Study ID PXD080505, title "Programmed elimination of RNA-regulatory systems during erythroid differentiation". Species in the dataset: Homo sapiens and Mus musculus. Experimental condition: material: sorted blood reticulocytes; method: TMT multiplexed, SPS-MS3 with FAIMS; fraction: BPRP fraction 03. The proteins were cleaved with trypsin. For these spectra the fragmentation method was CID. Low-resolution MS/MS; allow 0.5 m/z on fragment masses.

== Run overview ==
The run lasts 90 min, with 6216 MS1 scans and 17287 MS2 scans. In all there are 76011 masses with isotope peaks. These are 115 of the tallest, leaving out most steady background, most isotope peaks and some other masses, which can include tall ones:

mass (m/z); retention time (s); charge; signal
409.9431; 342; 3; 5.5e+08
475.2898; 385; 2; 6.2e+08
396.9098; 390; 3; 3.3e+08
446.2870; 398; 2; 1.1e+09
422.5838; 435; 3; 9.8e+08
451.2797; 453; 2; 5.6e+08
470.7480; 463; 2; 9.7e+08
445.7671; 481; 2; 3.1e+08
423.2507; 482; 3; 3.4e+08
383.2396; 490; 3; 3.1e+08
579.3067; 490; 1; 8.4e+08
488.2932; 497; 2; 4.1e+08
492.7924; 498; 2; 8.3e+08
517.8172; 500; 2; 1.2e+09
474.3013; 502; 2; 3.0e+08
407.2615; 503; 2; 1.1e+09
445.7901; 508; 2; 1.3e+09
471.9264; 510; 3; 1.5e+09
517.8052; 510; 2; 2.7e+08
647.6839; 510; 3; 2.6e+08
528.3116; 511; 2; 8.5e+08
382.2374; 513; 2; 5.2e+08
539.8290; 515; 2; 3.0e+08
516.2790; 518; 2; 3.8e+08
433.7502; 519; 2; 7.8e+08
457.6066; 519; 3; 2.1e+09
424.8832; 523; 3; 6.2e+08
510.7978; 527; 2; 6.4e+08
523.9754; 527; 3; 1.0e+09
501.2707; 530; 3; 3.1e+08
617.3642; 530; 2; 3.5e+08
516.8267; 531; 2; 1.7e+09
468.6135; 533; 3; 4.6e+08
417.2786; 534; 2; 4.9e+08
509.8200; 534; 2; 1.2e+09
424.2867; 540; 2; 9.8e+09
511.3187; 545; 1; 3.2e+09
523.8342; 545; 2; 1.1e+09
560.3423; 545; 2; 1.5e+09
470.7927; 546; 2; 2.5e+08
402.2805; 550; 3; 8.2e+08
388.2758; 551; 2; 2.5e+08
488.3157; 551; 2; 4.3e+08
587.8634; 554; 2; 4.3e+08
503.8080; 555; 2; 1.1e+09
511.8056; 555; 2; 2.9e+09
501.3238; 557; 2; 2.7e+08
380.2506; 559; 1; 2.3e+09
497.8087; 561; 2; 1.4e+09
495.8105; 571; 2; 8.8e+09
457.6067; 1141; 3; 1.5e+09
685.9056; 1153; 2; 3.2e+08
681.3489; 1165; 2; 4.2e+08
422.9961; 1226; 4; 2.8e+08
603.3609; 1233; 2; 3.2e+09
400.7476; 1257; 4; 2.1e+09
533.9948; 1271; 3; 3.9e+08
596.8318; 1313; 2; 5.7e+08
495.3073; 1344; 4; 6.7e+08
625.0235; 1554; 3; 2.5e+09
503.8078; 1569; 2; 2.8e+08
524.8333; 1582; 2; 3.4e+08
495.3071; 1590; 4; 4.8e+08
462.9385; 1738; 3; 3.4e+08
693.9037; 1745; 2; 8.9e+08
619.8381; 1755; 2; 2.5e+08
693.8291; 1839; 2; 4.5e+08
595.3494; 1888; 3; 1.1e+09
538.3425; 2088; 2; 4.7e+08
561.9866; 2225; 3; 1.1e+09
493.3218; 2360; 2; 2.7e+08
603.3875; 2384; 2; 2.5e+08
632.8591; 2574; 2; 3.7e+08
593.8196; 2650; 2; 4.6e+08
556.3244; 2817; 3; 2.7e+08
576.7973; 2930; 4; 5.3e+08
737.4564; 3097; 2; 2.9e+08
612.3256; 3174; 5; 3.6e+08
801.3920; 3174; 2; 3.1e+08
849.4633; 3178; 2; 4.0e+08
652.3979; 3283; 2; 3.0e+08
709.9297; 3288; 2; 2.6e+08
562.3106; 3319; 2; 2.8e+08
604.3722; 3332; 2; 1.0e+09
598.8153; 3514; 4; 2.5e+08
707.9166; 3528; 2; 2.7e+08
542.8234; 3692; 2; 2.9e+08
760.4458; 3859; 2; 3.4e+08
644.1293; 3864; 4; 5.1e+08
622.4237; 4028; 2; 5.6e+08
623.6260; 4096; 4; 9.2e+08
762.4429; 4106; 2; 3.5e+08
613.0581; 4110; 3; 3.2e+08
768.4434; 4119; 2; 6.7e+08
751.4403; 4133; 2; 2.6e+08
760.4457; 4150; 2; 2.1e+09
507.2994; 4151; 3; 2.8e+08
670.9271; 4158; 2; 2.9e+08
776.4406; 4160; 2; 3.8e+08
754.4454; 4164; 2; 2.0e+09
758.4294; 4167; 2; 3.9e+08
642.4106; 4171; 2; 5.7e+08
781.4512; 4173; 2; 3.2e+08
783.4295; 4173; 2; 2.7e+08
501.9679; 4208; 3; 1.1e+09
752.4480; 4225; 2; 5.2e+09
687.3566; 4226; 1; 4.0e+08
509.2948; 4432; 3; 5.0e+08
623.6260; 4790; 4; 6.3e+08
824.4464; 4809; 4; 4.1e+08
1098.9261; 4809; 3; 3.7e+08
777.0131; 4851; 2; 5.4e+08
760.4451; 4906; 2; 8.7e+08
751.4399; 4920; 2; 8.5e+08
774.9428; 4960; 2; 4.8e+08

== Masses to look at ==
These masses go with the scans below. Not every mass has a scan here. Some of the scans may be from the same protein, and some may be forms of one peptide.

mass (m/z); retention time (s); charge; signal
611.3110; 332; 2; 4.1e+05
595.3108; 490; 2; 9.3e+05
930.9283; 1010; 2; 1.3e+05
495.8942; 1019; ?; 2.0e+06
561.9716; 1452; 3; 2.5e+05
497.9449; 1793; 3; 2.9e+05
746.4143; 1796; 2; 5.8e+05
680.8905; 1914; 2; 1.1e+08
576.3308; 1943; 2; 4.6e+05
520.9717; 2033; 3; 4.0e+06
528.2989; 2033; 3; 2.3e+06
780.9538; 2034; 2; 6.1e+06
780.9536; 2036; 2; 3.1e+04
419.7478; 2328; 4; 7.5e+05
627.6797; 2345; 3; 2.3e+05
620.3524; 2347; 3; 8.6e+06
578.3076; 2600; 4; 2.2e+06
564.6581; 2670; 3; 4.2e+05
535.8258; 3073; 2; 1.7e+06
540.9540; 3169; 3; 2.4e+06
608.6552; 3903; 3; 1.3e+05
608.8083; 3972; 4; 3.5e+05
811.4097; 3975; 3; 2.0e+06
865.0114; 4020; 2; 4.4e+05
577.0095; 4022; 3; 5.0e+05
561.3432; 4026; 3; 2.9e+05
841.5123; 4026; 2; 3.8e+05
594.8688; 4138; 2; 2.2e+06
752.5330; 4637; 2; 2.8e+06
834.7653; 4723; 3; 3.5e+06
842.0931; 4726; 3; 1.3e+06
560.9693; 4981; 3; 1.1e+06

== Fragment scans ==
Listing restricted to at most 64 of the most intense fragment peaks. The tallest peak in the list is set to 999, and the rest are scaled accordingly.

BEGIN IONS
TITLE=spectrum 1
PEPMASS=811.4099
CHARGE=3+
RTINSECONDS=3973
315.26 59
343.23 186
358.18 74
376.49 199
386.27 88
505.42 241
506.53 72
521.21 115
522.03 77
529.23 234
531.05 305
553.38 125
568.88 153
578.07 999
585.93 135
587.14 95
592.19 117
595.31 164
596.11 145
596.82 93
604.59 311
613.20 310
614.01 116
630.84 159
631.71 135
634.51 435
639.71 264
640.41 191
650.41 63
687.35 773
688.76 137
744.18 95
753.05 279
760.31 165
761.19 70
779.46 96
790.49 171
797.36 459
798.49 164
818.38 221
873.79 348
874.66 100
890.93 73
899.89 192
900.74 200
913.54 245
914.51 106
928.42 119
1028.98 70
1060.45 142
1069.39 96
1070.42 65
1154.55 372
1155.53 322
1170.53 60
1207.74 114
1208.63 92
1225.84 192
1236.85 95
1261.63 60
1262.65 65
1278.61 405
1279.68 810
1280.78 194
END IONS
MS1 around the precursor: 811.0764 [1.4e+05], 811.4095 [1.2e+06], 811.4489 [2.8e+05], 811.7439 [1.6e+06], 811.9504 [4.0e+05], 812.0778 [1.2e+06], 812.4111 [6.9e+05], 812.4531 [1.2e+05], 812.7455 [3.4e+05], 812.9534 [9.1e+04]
Ranking: {"(+229.16)-SVIGTPEFM(+15.99)APEMYEEK(+229.16)": "high, 99%"}
What each peak is: y1 (376.49); y2 (505.42); y3 (634.51); y4 (797.36); y5 (928.42); y7 (1154.55); y7^2 (578.07); y8^2 (613.20); y10^2 (760.31); y12^2 (873.79); b7 (913.54); b8 (1060.45); b8^2 (531.05); b9 (1207.74); b9^2 (604.59); b10 (1278.61); b10^2 (639.71); b11^2 (688.76); b12^2 (753.05); b13^2 (818.38); b14^2 (899.89); b16^2 (1028.98); y1-18 (358.18); y4-18 (779.46); b9-18^2 (595.31); b10-18^2 (630.84); b14-18^2 (890.93); b3 or y6^2 (529.23); y2 13C (506.53); y4 13C (798.49); b7 13C (914.51); y7 13C (1155.53); b9 13C (1208.63)

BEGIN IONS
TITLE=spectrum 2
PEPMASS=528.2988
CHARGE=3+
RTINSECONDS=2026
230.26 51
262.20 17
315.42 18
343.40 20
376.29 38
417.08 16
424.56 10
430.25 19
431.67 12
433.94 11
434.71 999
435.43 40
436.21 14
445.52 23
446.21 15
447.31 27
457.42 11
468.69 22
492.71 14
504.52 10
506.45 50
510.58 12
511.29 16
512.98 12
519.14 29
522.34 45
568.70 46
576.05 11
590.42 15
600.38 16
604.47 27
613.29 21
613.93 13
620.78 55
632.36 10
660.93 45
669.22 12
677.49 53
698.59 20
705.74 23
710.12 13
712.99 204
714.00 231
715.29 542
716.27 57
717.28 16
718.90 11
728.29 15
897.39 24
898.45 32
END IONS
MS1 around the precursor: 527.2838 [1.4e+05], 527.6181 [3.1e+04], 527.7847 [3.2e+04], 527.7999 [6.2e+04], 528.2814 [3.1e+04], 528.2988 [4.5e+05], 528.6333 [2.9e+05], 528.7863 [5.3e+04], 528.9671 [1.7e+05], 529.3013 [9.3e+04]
Ranking: {"(+229.16)-LSVADAQAEAK(+229.16) with a sodium ion in place of a proton (+21.982 Da) (unlocalised)": "fairly high, 90%"}
What each peak is: y1 (376.29); y2 (447.31); y6^2 (434.71); y10^2 (620.78); b1 (343.40); b5 (715.29); b10^2 (604.47); b5 13C (716.27)

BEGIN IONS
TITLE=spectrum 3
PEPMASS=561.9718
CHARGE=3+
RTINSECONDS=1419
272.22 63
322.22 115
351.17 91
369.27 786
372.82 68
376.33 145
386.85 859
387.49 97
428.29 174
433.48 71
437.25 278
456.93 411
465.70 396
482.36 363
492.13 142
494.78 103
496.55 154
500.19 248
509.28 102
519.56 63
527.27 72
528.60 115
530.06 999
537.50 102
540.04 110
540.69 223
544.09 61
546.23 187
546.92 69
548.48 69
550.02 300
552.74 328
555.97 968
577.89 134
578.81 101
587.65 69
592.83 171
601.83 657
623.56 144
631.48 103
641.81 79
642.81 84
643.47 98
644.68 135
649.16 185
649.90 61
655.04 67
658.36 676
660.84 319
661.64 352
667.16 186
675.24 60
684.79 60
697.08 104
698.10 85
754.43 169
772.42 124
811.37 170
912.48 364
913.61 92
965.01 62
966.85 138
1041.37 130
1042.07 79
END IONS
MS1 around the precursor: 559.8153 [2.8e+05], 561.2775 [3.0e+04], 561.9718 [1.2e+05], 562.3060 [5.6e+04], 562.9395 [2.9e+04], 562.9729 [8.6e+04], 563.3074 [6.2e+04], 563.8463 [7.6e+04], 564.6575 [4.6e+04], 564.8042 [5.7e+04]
Ranking: {"(+229.16)-YHIETGSGQLPPR": "high, 99%"}
What each peak is: y2 (272.22); y3 (369.27); y4 (482.36); y8 (811.37); y9 (912.48); y9^2 (456.93); y10 (1041.37); y11^2 (577.89); b2 (530.06); b3 (643.47); b3^2 (322.22); b4 (772.42); b4^2 (386.85); b5^2 (437.25); b6^2 (465.70); b7^2 (509.28); b9^2 (601.83); b10^2 (658.36); y3-18 (351.17); b9-18^2 (592.83); y7 or b4-18 (754.43); p-18^3 (555.97); y9 13C (913.61)

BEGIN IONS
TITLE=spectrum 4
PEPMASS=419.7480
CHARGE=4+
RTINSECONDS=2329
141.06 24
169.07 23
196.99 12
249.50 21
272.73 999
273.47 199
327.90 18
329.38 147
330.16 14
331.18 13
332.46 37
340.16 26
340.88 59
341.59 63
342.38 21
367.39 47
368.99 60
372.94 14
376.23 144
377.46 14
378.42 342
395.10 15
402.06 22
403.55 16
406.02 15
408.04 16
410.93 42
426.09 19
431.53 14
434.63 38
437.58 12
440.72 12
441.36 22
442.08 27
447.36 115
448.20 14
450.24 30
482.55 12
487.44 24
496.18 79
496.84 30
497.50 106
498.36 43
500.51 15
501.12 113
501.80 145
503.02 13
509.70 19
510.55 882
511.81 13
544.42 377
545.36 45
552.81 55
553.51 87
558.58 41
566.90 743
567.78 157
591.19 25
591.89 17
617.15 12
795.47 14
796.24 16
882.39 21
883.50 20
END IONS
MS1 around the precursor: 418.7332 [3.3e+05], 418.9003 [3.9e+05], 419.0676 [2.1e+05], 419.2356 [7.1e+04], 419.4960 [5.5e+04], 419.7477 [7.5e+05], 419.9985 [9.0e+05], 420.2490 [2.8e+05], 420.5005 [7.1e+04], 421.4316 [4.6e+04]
Ranking: {"(+229.16)-HEWLSHLPAK(+229.16)": "high, 99%"}
What each peak is: y1 (376.23); y2 (447.36); y3 (544.42); y3^2 (272.73); y4^2 (329.38); y6^2 (441.36); y8^2 (591.19); b1 (367.39); b2 (496.18); b5 (882.39); b6^2 (510.55); b7^2 (566.90); b7^3 (378.42); b6-18^2 (501.12); y2 13C (448.20); y3 13C (545.36)

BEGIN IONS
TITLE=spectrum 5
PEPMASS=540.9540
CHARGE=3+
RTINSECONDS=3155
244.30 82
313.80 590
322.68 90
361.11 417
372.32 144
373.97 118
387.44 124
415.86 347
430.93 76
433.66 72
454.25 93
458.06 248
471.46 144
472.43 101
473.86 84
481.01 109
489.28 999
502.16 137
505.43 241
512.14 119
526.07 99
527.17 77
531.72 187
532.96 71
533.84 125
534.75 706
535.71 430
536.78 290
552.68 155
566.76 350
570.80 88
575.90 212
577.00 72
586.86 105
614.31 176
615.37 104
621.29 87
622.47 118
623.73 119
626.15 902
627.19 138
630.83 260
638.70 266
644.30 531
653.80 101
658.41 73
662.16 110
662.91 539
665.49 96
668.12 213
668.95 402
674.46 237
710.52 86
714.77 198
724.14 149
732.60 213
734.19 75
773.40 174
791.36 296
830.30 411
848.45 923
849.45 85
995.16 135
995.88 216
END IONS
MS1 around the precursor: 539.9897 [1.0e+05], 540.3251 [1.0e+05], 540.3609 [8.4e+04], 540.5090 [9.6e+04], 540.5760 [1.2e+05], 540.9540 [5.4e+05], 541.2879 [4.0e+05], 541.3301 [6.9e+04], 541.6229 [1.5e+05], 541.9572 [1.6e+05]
Ranking: {"(+229.16)-EVWFGFHQSVR": "high, 99%"}
What each peak is: y3 (361.11); y5 (626.15); y5^2 (313.80); y6^2 (387.44); y7 (830.30); y7^2 (415.86); b2 (458.06); b3 (644.30); b4 (791.36); b5 (848.45); b7^2 (566.76); b8^2 (630.83); b9^2 (674.46); b10^2 (724.14); y4 or y8^2 (489.28); y6 or b4-18 (773.40); y5 13C (627.19); b5 13C (849.45)

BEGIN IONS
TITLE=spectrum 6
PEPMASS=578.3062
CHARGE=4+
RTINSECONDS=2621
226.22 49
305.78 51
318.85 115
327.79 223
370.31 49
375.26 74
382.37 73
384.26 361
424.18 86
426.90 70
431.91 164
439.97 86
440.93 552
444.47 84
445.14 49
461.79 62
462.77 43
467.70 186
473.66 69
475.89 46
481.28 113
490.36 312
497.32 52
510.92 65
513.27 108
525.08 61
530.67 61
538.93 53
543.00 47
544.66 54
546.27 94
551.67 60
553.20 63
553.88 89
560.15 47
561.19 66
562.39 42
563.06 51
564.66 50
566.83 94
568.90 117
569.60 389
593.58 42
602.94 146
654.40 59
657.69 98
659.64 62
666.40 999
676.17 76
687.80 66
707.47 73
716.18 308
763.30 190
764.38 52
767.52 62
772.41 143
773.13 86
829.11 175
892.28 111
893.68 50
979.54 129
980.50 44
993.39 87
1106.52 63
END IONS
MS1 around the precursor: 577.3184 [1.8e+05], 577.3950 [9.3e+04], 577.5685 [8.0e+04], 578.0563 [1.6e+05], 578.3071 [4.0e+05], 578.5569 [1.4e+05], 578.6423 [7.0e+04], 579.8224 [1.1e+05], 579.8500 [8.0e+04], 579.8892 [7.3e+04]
Ranking: {"(+229.16)-GHTEIIVPQLTESYNSHR": "high, 99%"}
What each peak is: y4 (513.27); y6 (763.30); y7 (892.28); y8 (993.39); y9 (1106.52); y9^2 (553.88); y11^2 (666.40); y11^3 (444.47); y12^2 (716.18); y13^2 (772.41); y14^2 (829.11); b2 (424.18); b4 (654.40); b4^2 (327.79); b5 (767.52); b5^2 (384.26); b6^2 (440.93); b7 (979.54); b7^2 (490.36); b8^2 (538.93); b9^2 (602.94); y6 13C (764.38); b7 13C (980.50)

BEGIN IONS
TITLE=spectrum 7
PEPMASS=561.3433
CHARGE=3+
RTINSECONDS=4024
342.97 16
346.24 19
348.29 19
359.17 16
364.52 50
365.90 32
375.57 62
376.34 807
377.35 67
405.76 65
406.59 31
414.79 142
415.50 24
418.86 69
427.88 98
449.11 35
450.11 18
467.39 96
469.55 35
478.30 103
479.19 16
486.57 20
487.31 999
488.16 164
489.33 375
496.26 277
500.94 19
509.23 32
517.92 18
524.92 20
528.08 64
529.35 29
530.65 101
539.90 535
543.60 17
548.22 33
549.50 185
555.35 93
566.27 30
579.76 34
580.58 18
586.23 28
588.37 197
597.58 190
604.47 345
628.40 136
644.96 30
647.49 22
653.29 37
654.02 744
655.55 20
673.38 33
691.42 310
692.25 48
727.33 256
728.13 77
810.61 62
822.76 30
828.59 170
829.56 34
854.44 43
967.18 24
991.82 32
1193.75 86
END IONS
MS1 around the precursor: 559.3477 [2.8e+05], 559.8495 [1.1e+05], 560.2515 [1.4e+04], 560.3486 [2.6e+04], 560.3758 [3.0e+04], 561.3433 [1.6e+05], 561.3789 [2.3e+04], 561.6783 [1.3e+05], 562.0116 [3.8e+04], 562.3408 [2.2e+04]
Ranking: {"(+229.16)-SVLVVTYSDLK(+229.16)": "high, 99%"}
What each peak is: y1 (376.34); y2 (489.33); y3 (604.47); y4 (691.42); y5 (854.44); y5^2 (427.88); y6^2 (478.30); y7^2 (528.08); b3 (529.35); b4 (628.40); b5 (727.33); b5^2 (364.52); b6 (828.59); b6^2 (414.79); b7 (991.82); b7^2 (496.26); b8^2 (539.90); b9 (1193.75); b9^2 (597.58); b10^2 (654.02); y4-18 (673.38); b6-18 (810.61); b7-18^2 (487.31); b9-18^2 (588.37); b10-18^2 (644.96); p-18^3 (555.35); y1 13C (377.35); y4 13C (692.25); b6 13C (829.56)

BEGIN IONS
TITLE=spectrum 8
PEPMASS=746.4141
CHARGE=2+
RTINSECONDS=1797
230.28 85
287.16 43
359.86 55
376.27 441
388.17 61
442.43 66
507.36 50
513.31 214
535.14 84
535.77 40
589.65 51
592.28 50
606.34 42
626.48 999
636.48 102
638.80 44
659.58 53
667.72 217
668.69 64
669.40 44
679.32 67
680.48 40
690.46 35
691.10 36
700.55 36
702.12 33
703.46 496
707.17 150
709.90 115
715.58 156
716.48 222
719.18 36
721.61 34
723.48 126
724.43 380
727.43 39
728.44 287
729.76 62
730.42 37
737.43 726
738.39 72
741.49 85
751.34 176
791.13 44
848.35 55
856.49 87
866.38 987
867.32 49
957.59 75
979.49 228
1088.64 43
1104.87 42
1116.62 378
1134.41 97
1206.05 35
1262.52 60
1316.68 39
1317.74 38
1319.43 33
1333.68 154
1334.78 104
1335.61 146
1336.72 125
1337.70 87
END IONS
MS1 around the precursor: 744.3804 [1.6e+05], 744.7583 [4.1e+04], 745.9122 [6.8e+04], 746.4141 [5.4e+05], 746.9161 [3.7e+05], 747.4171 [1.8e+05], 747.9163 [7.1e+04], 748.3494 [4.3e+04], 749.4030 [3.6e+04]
Ranking: {"(+229.16)-GTFTDDLHK(+229.16)": "high, 99%"}
What each peak is: y1 (376.27); y2 (513.31); y3 (626.48); y4 (741.49); y5 (856.49); y6 (957.59); b1 (287.16); b2 (388.17); b3 (535.14); b4 (636.48); b5 (751.34); b6 (866.38); b7 (979.49); b8 (1116.62); y4-17 (724.43); b6-18 (848.35); a3 (507.36); a8 (1088.64); p-18^2 (737.43); b6 13C (867.32)

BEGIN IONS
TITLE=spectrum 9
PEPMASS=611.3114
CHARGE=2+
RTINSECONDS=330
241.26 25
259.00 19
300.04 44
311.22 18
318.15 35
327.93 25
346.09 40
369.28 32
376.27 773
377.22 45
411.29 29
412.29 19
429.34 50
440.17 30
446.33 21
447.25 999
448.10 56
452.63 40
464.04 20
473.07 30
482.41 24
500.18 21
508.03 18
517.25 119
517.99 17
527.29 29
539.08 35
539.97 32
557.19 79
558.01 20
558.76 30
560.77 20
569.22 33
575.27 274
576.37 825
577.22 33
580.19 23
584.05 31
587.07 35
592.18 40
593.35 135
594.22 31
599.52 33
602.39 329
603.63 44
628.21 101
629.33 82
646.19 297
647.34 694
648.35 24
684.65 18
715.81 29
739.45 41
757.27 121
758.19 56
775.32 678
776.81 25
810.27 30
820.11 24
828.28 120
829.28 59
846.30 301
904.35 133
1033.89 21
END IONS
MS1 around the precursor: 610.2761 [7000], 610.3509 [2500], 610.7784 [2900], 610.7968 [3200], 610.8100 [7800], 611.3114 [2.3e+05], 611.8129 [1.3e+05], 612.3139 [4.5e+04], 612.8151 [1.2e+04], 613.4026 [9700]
Ranking: {"TSEEQAEAK(+229.16)": "high, 99%"}
What each peak is: y1 (376.27); y2 (447.25); y3 (576.37); y4 (647.34); y5 (775.32); y6 (904.35); y7^2 (517.25); b3 (318.15); b5 (575.27); b6 (646.19); b8 (846.30); b3-18 (300.04); b5-18 (557.19); b6-18 (628.21); b7-18 (757.27); b8-18 (828.28); p-18^2 (602.39); y1 13C (377.22); y2 13C (448.10); b5-18 13C (558.01); y3 13C (577.22); y4 13C (648.35)

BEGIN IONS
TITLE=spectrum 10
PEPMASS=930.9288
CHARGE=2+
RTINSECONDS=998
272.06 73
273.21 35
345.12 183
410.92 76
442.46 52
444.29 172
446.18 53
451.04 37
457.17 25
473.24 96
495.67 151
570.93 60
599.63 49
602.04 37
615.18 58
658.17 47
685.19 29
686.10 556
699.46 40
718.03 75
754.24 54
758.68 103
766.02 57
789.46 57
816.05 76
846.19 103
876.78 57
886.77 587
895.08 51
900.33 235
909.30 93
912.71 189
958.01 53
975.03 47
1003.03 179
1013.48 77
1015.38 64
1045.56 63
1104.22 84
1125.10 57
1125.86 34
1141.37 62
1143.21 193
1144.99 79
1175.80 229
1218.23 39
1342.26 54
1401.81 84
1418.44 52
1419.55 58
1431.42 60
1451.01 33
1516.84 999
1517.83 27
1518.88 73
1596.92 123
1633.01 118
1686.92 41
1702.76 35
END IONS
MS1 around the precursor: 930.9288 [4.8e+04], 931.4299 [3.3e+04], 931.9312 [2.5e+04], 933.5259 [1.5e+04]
Ranking: {"(+229.16)-DPEDAEEQPMEVSR": "high, 99%"}
What each peak is: y6 (718.03); y7 (846.19); y9 (1104.22); y12 (1419.55); y13 (1516.84); y13^2 (758.68); b1 (345.12); b3 (570.93); b4 (686.10); b7 (1015.38); b8 (1143.21); y4-17 (473.24); a4 (658.17); y13 13C (1517.83)

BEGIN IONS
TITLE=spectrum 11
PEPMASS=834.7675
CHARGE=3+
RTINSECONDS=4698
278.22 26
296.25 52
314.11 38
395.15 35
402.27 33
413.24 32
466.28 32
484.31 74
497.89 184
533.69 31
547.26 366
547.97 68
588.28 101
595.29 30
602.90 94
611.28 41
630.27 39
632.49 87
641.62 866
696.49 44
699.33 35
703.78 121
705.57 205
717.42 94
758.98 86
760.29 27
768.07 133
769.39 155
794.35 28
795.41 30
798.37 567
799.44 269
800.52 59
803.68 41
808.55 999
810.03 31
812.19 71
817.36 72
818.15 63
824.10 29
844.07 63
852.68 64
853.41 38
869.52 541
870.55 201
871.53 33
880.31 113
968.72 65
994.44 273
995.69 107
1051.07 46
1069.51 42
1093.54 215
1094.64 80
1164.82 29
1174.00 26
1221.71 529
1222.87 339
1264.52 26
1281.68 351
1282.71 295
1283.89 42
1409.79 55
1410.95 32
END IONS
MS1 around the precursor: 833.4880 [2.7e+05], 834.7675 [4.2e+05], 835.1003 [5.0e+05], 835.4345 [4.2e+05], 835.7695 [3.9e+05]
Ranking: {"(+229.16)-AVDDSYNVQPDTVAPIWNLR": "high, 99%"}
What each peak is: y3 (402.27); y4 (588.28); y6 (798.37); y7 (869.52); y9 (1069.51); y11 (1281.68); y11^2 (641.62); y12 (1409.79); y12^2 (705.57); y14^2 (812.19); b4 (630.27); b6 (880.31); b7 (994.44); b7^2 (497.89); b8 (1093.54); b8^2 (547.26); b9 (1221.71); b12^2 (768.07); b13^2 (817.36); b17^2 (1051.07); b19^2 (1164.82); y11-18^2 (632.49); y12-18^2 (696.49); b5-18 (699.33); b12-18^2 (758.98); b13-18^2 (808.55); b14-18^2 (844.07); b5 or b11^2 (717.42); y6 13C (799.44); y7 13C (870.55); b8 13C (1094.64); b9 13C (1222.87); y11 13C (1282.71); y12 13C (1410.95)

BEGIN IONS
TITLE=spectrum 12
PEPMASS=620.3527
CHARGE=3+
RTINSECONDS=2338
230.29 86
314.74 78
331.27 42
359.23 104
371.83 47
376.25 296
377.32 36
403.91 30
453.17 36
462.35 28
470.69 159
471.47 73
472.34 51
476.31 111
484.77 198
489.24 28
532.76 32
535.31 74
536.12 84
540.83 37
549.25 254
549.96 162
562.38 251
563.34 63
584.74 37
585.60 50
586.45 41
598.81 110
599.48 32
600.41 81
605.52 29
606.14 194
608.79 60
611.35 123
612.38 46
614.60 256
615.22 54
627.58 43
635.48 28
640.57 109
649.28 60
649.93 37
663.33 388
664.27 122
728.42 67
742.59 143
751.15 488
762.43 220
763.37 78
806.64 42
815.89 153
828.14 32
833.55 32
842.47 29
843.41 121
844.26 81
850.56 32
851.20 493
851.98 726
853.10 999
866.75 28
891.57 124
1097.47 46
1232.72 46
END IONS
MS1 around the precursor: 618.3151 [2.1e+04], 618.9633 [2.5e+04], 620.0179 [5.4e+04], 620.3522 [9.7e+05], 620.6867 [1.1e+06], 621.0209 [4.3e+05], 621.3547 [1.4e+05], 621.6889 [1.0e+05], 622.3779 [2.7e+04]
Ranking: {"(+229.16)-ELRPNEEVTWK(+229.16)": "high, 99%"}
What each peak is: y1 (376.25); y2 (562.38); y3 (663.33); y4 (762.43); y5 (891.57); y10^2 (751.15); b1 (359.23); b3^2 (314.74); b6^2 (484.77); b7 (1097.47); b7^2 (549.25); b8^2 (598.81); b9^2 (649.28); b10^2 (742.59); b3-17 (611.35); b9-18^2 (640.57); a1 (331.27); a3 (600.41); p-18^3 (614.60); y1 13C (377.32); y2 13C (563.34); b3-17 13C (612.38); y3 13C (664.27); y4 13C (763.37)

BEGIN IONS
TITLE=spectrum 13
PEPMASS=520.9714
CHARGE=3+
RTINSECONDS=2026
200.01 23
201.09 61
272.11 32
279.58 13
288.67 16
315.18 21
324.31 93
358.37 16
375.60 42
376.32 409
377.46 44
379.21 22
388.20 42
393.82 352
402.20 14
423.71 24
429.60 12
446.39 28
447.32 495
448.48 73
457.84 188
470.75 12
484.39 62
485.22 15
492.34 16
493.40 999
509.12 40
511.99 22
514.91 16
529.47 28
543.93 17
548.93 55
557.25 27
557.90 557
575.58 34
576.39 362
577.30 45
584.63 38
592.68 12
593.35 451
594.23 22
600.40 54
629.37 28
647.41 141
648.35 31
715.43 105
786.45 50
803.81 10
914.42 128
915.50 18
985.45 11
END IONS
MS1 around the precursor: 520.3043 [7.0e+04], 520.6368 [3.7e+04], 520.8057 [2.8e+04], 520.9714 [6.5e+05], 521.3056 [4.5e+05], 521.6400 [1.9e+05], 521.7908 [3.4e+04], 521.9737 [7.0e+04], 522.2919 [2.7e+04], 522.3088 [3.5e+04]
Compared with scan 2, the neutral mass is about 21.98 Da lighter. The peaks in common include that scan's b5, y1 and y2. Shifted by that mass, divided by the ion's charge: scan 2's b10^2 to 593.35, y6^2 to 423.71.
Ranking: {"(+229.16)-LSVADAQAEAK(+229.16)": "high, 99%"}
What each peak is: y1 (376.32); y2 (447.32); y3 (576.39); y4 (647.41); y4^2 (324.31); y5^2 (388.20); y6^2 (423.71); b3 (529.47); b4 (600.40); b5 (715.43); b6 (786.45); b6^2 (393.82); b7 (914.42); b7^2 (457.84); b8^2 (493.40); b9^2 (557.90); b10^2 (593.35); y4-18 (629.37); y5-18^2 (379.21); b8-18^2 (484.39); b9-18^2 (548.93); y1 13C (377.46); y2 13C (448.48); y3 13C (577.30); y4 13C (648.35); b7 13C (915.50)

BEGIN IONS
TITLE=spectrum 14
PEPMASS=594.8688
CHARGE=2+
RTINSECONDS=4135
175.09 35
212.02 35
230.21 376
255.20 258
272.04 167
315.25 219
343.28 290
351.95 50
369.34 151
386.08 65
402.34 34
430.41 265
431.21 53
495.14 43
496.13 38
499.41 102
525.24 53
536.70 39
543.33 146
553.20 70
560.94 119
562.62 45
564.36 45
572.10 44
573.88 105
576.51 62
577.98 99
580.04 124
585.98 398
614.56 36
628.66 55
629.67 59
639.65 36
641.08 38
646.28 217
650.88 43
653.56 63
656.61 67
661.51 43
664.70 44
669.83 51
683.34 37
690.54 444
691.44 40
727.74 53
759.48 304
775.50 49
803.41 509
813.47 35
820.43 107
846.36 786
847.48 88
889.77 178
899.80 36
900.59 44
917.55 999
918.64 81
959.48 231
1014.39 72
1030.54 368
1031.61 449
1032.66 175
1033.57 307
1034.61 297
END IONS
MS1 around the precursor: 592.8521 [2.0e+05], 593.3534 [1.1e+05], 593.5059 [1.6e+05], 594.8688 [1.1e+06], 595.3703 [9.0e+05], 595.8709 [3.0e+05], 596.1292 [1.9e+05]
Ranking: {"(+229.16)-LSLFLNPR": "high, 99%"}
What each peak is: y1 (175.09); y2 (272.04); y3 (386.08); y4 (499.41); y5 (646.28); y6 (759.48); y7 (846.36); b1 (343.28); b2 (430.41); b3 (543.33); b4 (690.54); b5 (803.41); b6 (917.55); y2-17 (255.20); b3-18 (525.24); b6-17 (900.59); a1 (315.25); a2 (402.34); a5 (775.50); p-18^2 (585.98); b4 13C (691.44); y7 13C (847.48); b6 13C (918.64)

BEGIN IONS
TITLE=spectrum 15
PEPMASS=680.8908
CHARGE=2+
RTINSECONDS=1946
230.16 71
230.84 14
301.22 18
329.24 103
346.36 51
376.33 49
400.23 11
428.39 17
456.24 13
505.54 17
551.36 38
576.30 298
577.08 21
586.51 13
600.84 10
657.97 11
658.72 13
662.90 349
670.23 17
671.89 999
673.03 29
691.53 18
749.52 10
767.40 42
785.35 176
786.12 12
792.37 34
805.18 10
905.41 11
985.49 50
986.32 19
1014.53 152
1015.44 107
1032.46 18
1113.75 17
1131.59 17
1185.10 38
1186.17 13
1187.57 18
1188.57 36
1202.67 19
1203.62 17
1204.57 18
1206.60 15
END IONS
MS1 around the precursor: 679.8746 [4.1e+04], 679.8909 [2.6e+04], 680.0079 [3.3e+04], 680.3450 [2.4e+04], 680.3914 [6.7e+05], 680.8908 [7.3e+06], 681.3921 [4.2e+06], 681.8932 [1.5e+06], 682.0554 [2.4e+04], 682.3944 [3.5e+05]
Ranking: {"(+229.16)-EIPESAEK(+229.16)": "fairly high, 90%"}
What each peak is: y1 (376.33); y3 (576.30); y5 (792.37); b5 (785.35); b3-18 (551.36); b5-18 (767.40); p-18^2 (671.89)

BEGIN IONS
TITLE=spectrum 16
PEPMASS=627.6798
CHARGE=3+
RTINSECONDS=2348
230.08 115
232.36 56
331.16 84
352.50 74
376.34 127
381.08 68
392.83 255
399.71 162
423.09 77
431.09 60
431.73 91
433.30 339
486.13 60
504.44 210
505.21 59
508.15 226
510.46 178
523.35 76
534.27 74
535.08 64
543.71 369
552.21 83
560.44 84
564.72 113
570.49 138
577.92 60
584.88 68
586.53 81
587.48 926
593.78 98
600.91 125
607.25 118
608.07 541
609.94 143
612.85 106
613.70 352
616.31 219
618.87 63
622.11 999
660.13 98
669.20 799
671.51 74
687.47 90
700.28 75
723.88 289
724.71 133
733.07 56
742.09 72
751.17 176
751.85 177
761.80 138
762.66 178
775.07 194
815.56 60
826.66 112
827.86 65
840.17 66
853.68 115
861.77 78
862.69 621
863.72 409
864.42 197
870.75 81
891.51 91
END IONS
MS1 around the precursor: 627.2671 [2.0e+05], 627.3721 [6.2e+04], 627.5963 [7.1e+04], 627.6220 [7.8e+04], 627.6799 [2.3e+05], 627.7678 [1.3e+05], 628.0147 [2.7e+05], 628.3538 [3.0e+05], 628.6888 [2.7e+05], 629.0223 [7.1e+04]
Against scan 12, this peptide measures about 21.98 Da heavier. Shared peaks include that scan's y1, y4, y5 and y10^2. Moved by the same mass, divided by the ion's charge: scan 12's b1 to 381.08, b7^2 to 560.44, b8^2 to 609.94.
Ranking: {"(+229.16)-ELRPNEEVTWK(+229.16) plus a sodium ion in place of a proton (+21.982 Da), site not determined": "fairly high, 90%"}
What each peak is: y1 (376.34); y4 (762.66); y5 (891.51); y8^2 (616.31); y10^2 (751.17); b1 (381.08); b5^2 (431.73); b7^2 (560.44); b8^2 (609.94); b8-18^2 (600.91)

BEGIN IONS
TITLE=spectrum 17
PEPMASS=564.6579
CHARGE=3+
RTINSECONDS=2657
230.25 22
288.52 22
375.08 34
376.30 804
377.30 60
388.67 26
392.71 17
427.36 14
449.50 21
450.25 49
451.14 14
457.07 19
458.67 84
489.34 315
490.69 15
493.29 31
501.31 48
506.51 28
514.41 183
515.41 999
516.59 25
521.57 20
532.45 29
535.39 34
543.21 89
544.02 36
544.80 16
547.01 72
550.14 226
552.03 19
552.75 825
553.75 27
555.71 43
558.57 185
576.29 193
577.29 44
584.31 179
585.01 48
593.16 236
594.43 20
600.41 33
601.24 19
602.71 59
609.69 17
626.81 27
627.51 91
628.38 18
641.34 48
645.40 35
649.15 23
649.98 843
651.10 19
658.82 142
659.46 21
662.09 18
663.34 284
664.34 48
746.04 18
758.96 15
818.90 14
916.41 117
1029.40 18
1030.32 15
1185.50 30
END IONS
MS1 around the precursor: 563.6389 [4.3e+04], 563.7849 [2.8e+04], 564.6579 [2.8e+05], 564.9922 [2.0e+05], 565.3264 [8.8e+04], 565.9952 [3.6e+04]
Ranking: {"(+229.16)-ELQDSNLSSLK(+229.16)": "high, 99%"}
What each peak is: y1 (376.30); y2 (489.34); y3 (576.29); y4 (663.34); y5^2 (388.67); y8^2 (547.01); b3 (600.41); b6 (916.41); b6^2 (458.67); b7^2 (515.41); y4-18 (645.40); b9-18 (1185.50); b9-18^2 (593.16); b10-18^2 (649.98); b8-18^2 or b8-17^2 (550.14); y1 13C (377.30); y3 13C (577.29); y4 13C (664.34)

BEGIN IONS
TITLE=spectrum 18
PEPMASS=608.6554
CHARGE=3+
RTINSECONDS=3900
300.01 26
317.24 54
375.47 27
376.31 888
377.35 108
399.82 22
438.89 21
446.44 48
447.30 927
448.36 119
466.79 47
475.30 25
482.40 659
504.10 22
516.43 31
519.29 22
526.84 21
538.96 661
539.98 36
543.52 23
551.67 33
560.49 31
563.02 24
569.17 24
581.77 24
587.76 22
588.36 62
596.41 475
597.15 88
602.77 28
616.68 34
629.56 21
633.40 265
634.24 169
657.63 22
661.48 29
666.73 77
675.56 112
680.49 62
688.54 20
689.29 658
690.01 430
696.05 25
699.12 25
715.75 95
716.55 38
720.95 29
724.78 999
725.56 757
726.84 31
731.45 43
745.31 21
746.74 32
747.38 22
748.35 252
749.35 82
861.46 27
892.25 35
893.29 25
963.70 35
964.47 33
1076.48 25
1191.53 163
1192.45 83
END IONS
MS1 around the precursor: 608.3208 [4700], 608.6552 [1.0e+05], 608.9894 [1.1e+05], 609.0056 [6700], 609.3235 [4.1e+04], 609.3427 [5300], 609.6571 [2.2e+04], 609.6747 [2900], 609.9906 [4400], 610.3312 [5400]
Ranking: {"(+229.16)-ASNGWM(+15.99)ALDWAK(+229.16)": "high, 99%"}
What each peak is: y1 (376.31); y2 (447.30); y3 (633.40); y4 (748.35); y5 (861.46); y6^2 (466.79); b5 (745.31); b7^2 (482.40); b8 (1076.48); b8^2 (538.96); b9 (1191.53); b9^2 (596.41); b10^2 (689.29); b11^2 (724.78); b11-18^2 (715.75); y1 13C (377.35); y2 13C (448.36); y4 13C (749.35); b9 13C (1192.45)

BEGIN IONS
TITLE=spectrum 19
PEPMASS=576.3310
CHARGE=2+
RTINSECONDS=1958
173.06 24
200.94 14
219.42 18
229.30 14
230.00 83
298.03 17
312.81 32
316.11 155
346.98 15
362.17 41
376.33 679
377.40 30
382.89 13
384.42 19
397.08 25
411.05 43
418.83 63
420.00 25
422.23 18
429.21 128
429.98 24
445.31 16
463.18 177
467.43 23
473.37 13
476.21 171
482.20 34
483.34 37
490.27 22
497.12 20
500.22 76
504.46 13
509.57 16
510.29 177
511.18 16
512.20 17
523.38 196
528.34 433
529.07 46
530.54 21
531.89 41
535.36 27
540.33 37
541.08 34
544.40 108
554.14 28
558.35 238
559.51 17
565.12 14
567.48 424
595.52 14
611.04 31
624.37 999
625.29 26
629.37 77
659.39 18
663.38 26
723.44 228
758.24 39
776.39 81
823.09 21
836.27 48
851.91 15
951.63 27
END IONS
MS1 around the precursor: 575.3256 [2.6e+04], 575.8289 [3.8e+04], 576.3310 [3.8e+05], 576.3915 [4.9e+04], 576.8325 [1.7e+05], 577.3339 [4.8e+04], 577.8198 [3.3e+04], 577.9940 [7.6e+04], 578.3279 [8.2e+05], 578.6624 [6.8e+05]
Ranking: {"SLDLVTM(+15.99)K(+229.16)": "high, 99%"}
What each peak is: y1 (376.33); y2 (523.38); y3 (624.37); y4 (723.44); y5^2 (418.83); y6 (951.63); y6^2 (476.21); b3 (316.11); b4 (429.21); b5 (528.34); b6 (629.37); b7 (776.39); b5-18 (510.29); a2 (173.06); p-18^2 (567.48); y1 13C (377.40); b5-18 13C (511.18); y3 13C (625.29)

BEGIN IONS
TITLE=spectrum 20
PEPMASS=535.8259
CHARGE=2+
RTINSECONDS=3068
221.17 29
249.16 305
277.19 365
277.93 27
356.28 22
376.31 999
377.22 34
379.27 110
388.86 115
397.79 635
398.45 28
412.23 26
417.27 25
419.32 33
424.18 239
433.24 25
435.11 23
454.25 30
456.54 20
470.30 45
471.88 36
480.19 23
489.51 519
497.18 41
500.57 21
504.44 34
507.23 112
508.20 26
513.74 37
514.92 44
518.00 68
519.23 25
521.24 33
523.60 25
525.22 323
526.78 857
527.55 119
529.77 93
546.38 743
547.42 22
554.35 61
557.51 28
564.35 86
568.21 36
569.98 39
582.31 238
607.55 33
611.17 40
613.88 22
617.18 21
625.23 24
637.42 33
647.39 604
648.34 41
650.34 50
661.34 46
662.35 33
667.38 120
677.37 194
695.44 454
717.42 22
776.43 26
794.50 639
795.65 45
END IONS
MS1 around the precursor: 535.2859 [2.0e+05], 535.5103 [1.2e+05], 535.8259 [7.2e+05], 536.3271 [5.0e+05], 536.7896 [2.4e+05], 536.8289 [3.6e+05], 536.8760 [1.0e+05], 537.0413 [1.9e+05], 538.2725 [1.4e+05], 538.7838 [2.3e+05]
Ranking: {"YLFTGLK(+229.16)": "high, 99%"}
What each peak is: y1 (376.31); y2 (489.51); y3 (546.38); y4 (647.39); y5 (794.50); y5^2 (397.79); b2 (277.19); b3 (424.18); b4 (525.22); b5 (582.31); b6 (695.44); y5-18^2 (388.86); b4-18 (507.23); b5-18 (564.35); b6-18 (677.37); a2 (249.16); a5 (554.35); a6 (667.38); p-18^2 (526.78); y1 13C (377.22); b4-18 13C (508.20); y3 13C (547.42); y4 13C (648.34); y5 13C (795.65)

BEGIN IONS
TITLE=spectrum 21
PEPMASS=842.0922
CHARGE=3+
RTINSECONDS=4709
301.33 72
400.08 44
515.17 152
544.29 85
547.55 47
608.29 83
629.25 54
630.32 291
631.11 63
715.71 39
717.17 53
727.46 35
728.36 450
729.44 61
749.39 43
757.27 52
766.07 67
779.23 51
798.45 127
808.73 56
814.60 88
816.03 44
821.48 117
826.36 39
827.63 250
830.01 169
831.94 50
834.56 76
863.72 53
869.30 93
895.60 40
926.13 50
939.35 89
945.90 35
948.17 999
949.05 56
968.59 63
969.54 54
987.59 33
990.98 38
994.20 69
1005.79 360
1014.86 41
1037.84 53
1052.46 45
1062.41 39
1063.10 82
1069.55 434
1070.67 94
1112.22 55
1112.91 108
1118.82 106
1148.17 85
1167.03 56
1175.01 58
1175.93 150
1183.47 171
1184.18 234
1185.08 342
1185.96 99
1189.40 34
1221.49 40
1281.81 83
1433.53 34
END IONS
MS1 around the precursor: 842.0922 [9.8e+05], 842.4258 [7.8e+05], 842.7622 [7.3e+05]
Against scan 11, the neutral mass is about 21.97 Da heavier. Shared peaks include scan 11's b4, b9, y6 and y9. Shifted by that mass, divided by the ion's charge: that scan's b19^2 to 1175.93.
Ranking: {"(+229.16)-AVDDSYNVQPDTVAPIWNLR with a sodium ion in place of a proton (+21.982 Da); the site is not settled": "fairly high, 90%"}
What each peak is: y6 (798.45); y8 (968.59); y9 (1069.55); y13^2 (766.07); y16^2 (948.17); y17^2 (1005.79); y18^2 (1063.10); y19^2 (1112.91); b3 (515.17); b4 (630.32); b5 (717.17); b9 (1221.49); b11^2 (728.36); b18^2 (1118.82); b19^2 (1175.93); y9 13C (1070.67)

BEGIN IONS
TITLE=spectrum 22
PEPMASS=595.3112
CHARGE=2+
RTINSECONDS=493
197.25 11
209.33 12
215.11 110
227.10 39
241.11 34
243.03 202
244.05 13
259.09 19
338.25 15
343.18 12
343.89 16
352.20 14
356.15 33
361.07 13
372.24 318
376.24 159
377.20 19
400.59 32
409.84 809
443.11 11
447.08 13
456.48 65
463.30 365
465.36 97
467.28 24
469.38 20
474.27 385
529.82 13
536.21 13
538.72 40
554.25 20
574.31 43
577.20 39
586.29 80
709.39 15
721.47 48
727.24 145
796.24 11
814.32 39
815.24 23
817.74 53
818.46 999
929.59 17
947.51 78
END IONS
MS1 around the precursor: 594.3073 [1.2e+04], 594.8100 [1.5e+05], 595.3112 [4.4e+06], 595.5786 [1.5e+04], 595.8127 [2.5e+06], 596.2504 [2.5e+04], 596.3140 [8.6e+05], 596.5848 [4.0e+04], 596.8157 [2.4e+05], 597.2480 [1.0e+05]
Ranking: {"LEEPEESK(+229.16)": "high, 99%"}
What each peak is: y1 (376.24); y2 (463.30); y4 (721.47); y5 (818.46); y5^2 (409.84); y6 (947.51); y6^2 (474.27); y7^2 (538.72); b2 (243.03); b3 (372.24); b4 (469.38); b6 (727.24); b7 (814.32); y3-18 (574.31); y6-18^2 (465.36); a2 (215.11); p-18^2 (586.29); y1 13C (377.20); b7 13C (815.24)

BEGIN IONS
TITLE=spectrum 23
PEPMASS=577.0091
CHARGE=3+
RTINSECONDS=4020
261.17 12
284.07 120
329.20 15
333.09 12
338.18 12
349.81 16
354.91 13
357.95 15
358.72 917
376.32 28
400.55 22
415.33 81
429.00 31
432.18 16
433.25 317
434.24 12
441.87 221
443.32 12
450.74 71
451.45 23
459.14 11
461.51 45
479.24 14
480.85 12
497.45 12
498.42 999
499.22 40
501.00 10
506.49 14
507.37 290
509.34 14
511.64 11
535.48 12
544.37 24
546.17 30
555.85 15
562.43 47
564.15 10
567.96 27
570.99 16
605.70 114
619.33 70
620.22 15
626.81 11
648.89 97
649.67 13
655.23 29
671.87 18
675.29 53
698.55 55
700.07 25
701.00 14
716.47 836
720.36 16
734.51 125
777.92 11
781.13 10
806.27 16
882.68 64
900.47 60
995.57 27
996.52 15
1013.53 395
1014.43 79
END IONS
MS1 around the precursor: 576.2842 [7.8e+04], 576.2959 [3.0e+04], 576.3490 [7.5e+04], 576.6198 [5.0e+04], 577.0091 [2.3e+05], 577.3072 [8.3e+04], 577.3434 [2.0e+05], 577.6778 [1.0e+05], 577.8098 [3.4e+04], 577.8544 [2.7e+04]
Ranking: {"(+229.16)-VELEVTLPGEGK(+229.16)": "high, 99%"}
What each peak is: y1 (376.32); y2 (433.25); y3 (562.43); y4 (619.33); y5 (716.47); y5^2 (358.72); y6^2 (415.33); b6 (900.47); b6^2 (450.74); b7 (1013.53); b7^2 (507.37); b10^2 (648.89); y3-18 (544.37); b6-18^2 (441.87); b7-18 (995.57); b7-18^2 (498.42); y2 13C (434.24); y4 13C (620.22); b7-18 13C (996.52); b7 13C (1014.43)

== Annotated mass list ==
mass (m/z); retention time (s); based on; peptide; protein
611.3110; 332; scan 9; TSEEQAEAK(+229.16); Rabggta
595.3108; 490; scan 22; LEEPEESK(+229.16); Eif3j1 (or a close relative)
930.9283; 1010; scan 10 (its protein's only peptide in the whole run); (+229.16)-DPEDAEEQPMEVSR; Ncaph2 (rests on one peptide)
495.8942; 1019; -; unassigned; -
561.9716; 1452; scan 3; (+229.16)-YHIETGSGQLPPR; Gcn1
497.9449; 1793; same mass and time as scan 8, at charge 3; (+229.16)-GTFTDDLHK(+229.16); Wnk1 (or a close relative)
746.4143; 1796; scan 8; (+229.16)-GTFTDDLHK(+229.16); Wnk1 (or a close relative)
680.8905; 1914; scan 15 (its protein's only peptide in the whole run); (+229.16)-EIPESAEK(+229.16); Dnah17 (rests on one peptide)
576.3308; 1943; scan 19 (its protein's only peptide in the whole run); SLDLVTM(+15.99)K(+229.16); Septin8 (or a close relative) (rests on one peptide)
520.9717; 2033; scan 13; (+229.16)-LSVADAQAEAK(+229.16); Gcn1
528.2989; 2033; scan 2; (+229.16)-LSVADAQAEAK(+229.16) with a sodium ion in place of a proton (+21.982 Da); the site is not settled; Gcn1
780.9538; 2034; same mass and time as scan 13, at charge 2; (+229.16)-LSVADAQAEAK(+229.16); Gcn1
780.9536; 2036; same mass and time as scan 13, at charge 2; (+229.16)-LSVADAQAEAK(+229.16); Gcn1
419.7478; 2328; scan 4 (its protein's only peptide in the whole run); (+229.16)-HEWLSHLPAK(+229.16); Mylk3 (rests on one peptide)
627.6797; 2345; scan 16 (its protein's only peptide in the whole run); (+229.16)-ELRPNEEVTWK(+229.16) and a sodium ion in place of a proton (+21.982 Da), position not fixed by the fragments; Ndufb1 (rests on one peptide)
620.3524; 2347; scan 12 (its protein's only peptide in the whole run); (+229.16)-ELRPNEEVTWK(+229.16); Ndufb1 (rests on one peptide)
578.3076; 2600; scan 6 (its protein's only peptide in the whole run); (+229.16)-GHTEIIVPQLTESYNSHR; Uba6 (rests on one peptide)
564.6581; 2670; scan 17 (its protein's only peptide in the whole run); (+229.16)-ELQDSNLSSLK(+229.16); Pla2g4c (rests on one peptide)
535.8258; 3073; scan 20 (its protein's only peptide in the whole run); YLFTGLK(+229.16); Usp14 (rests on one peptide)
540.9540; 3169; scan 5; (+229.16)-EVWFGFHQSVR; Ago2 (or a close relative)
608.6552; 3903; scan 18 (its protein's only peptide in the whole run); (+229.16)-ASNGWM(+15.99)ALDWAK(+229.16); Ythdc2 (rests on one peptide)
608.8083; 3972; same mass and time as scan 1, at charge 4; (+229.16)-SVIGTPEFM(+15.99)APEMYEEK(+229.16); Wnk1 (or a close relative)
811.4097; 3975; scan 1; (+229.16)-SVIGTPEFM(+15.99)APEMYEEK(+229.16); Wnk1 (or a close relative)
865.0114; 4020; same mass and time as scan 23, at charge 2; (+229.16)-VELEVTLPGEGK(+229.16); Ago2
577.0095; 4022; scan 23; (+229.16)-VELEVTLPGEGK(+229.16); Ago2
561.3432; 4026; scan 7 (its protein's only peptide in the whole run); (+229.16)-SVLVVTYSDLK(+229.16); Pan3 (or a close relative) (rests on one peptide)
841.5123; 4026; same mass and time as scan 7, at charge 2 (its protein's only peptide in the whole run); (+229.16)-SVLVVTYSDLK(+229.16); Pan3 (or a close relative) (rests on one peptide)
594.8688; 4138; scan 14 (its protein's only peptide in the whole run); (+229.16)-LSLFLNPR; Myd88 (rests on one peptide)
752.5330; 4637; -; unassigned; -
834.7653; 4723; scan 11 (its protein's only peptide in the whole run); (+229.16)-AVDDSYNVQPDTVAPIWNLR; Suox (rests on one peptide)
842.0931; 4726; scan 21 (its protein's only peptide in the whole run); (+229.16)-AVDDSYNVQPDTVAPIWNLR plus a sodium ion in place of a proton (+21.982 Da), site not determined; Suox (rests on one peptide)
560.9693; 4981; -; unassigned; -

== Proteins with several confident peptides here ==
- Scans 1 and 8: 2 peptides of Serine/threonine-protein kinase WNK1 (Wnk1, P83741). These scans cover residues 382-398 and 2239-2247 of its 2377 residues. Each could also come from a close relative.
- Scans 2, 3 and 13: 2 peptides of Stalled ribosome sensor GCN1 (Gcn1, E9PVA8). These scans cover residues 499-509 and 2538-2550 of its 2671 residues.
- Scans 5 and 23: 2 peptides of Protein argonaute-2 (Ago2, Q8CJG0). These scans cover residues 114-125 and 198-208 of its 860 residues. 1 of the peptides could also come from a close relative.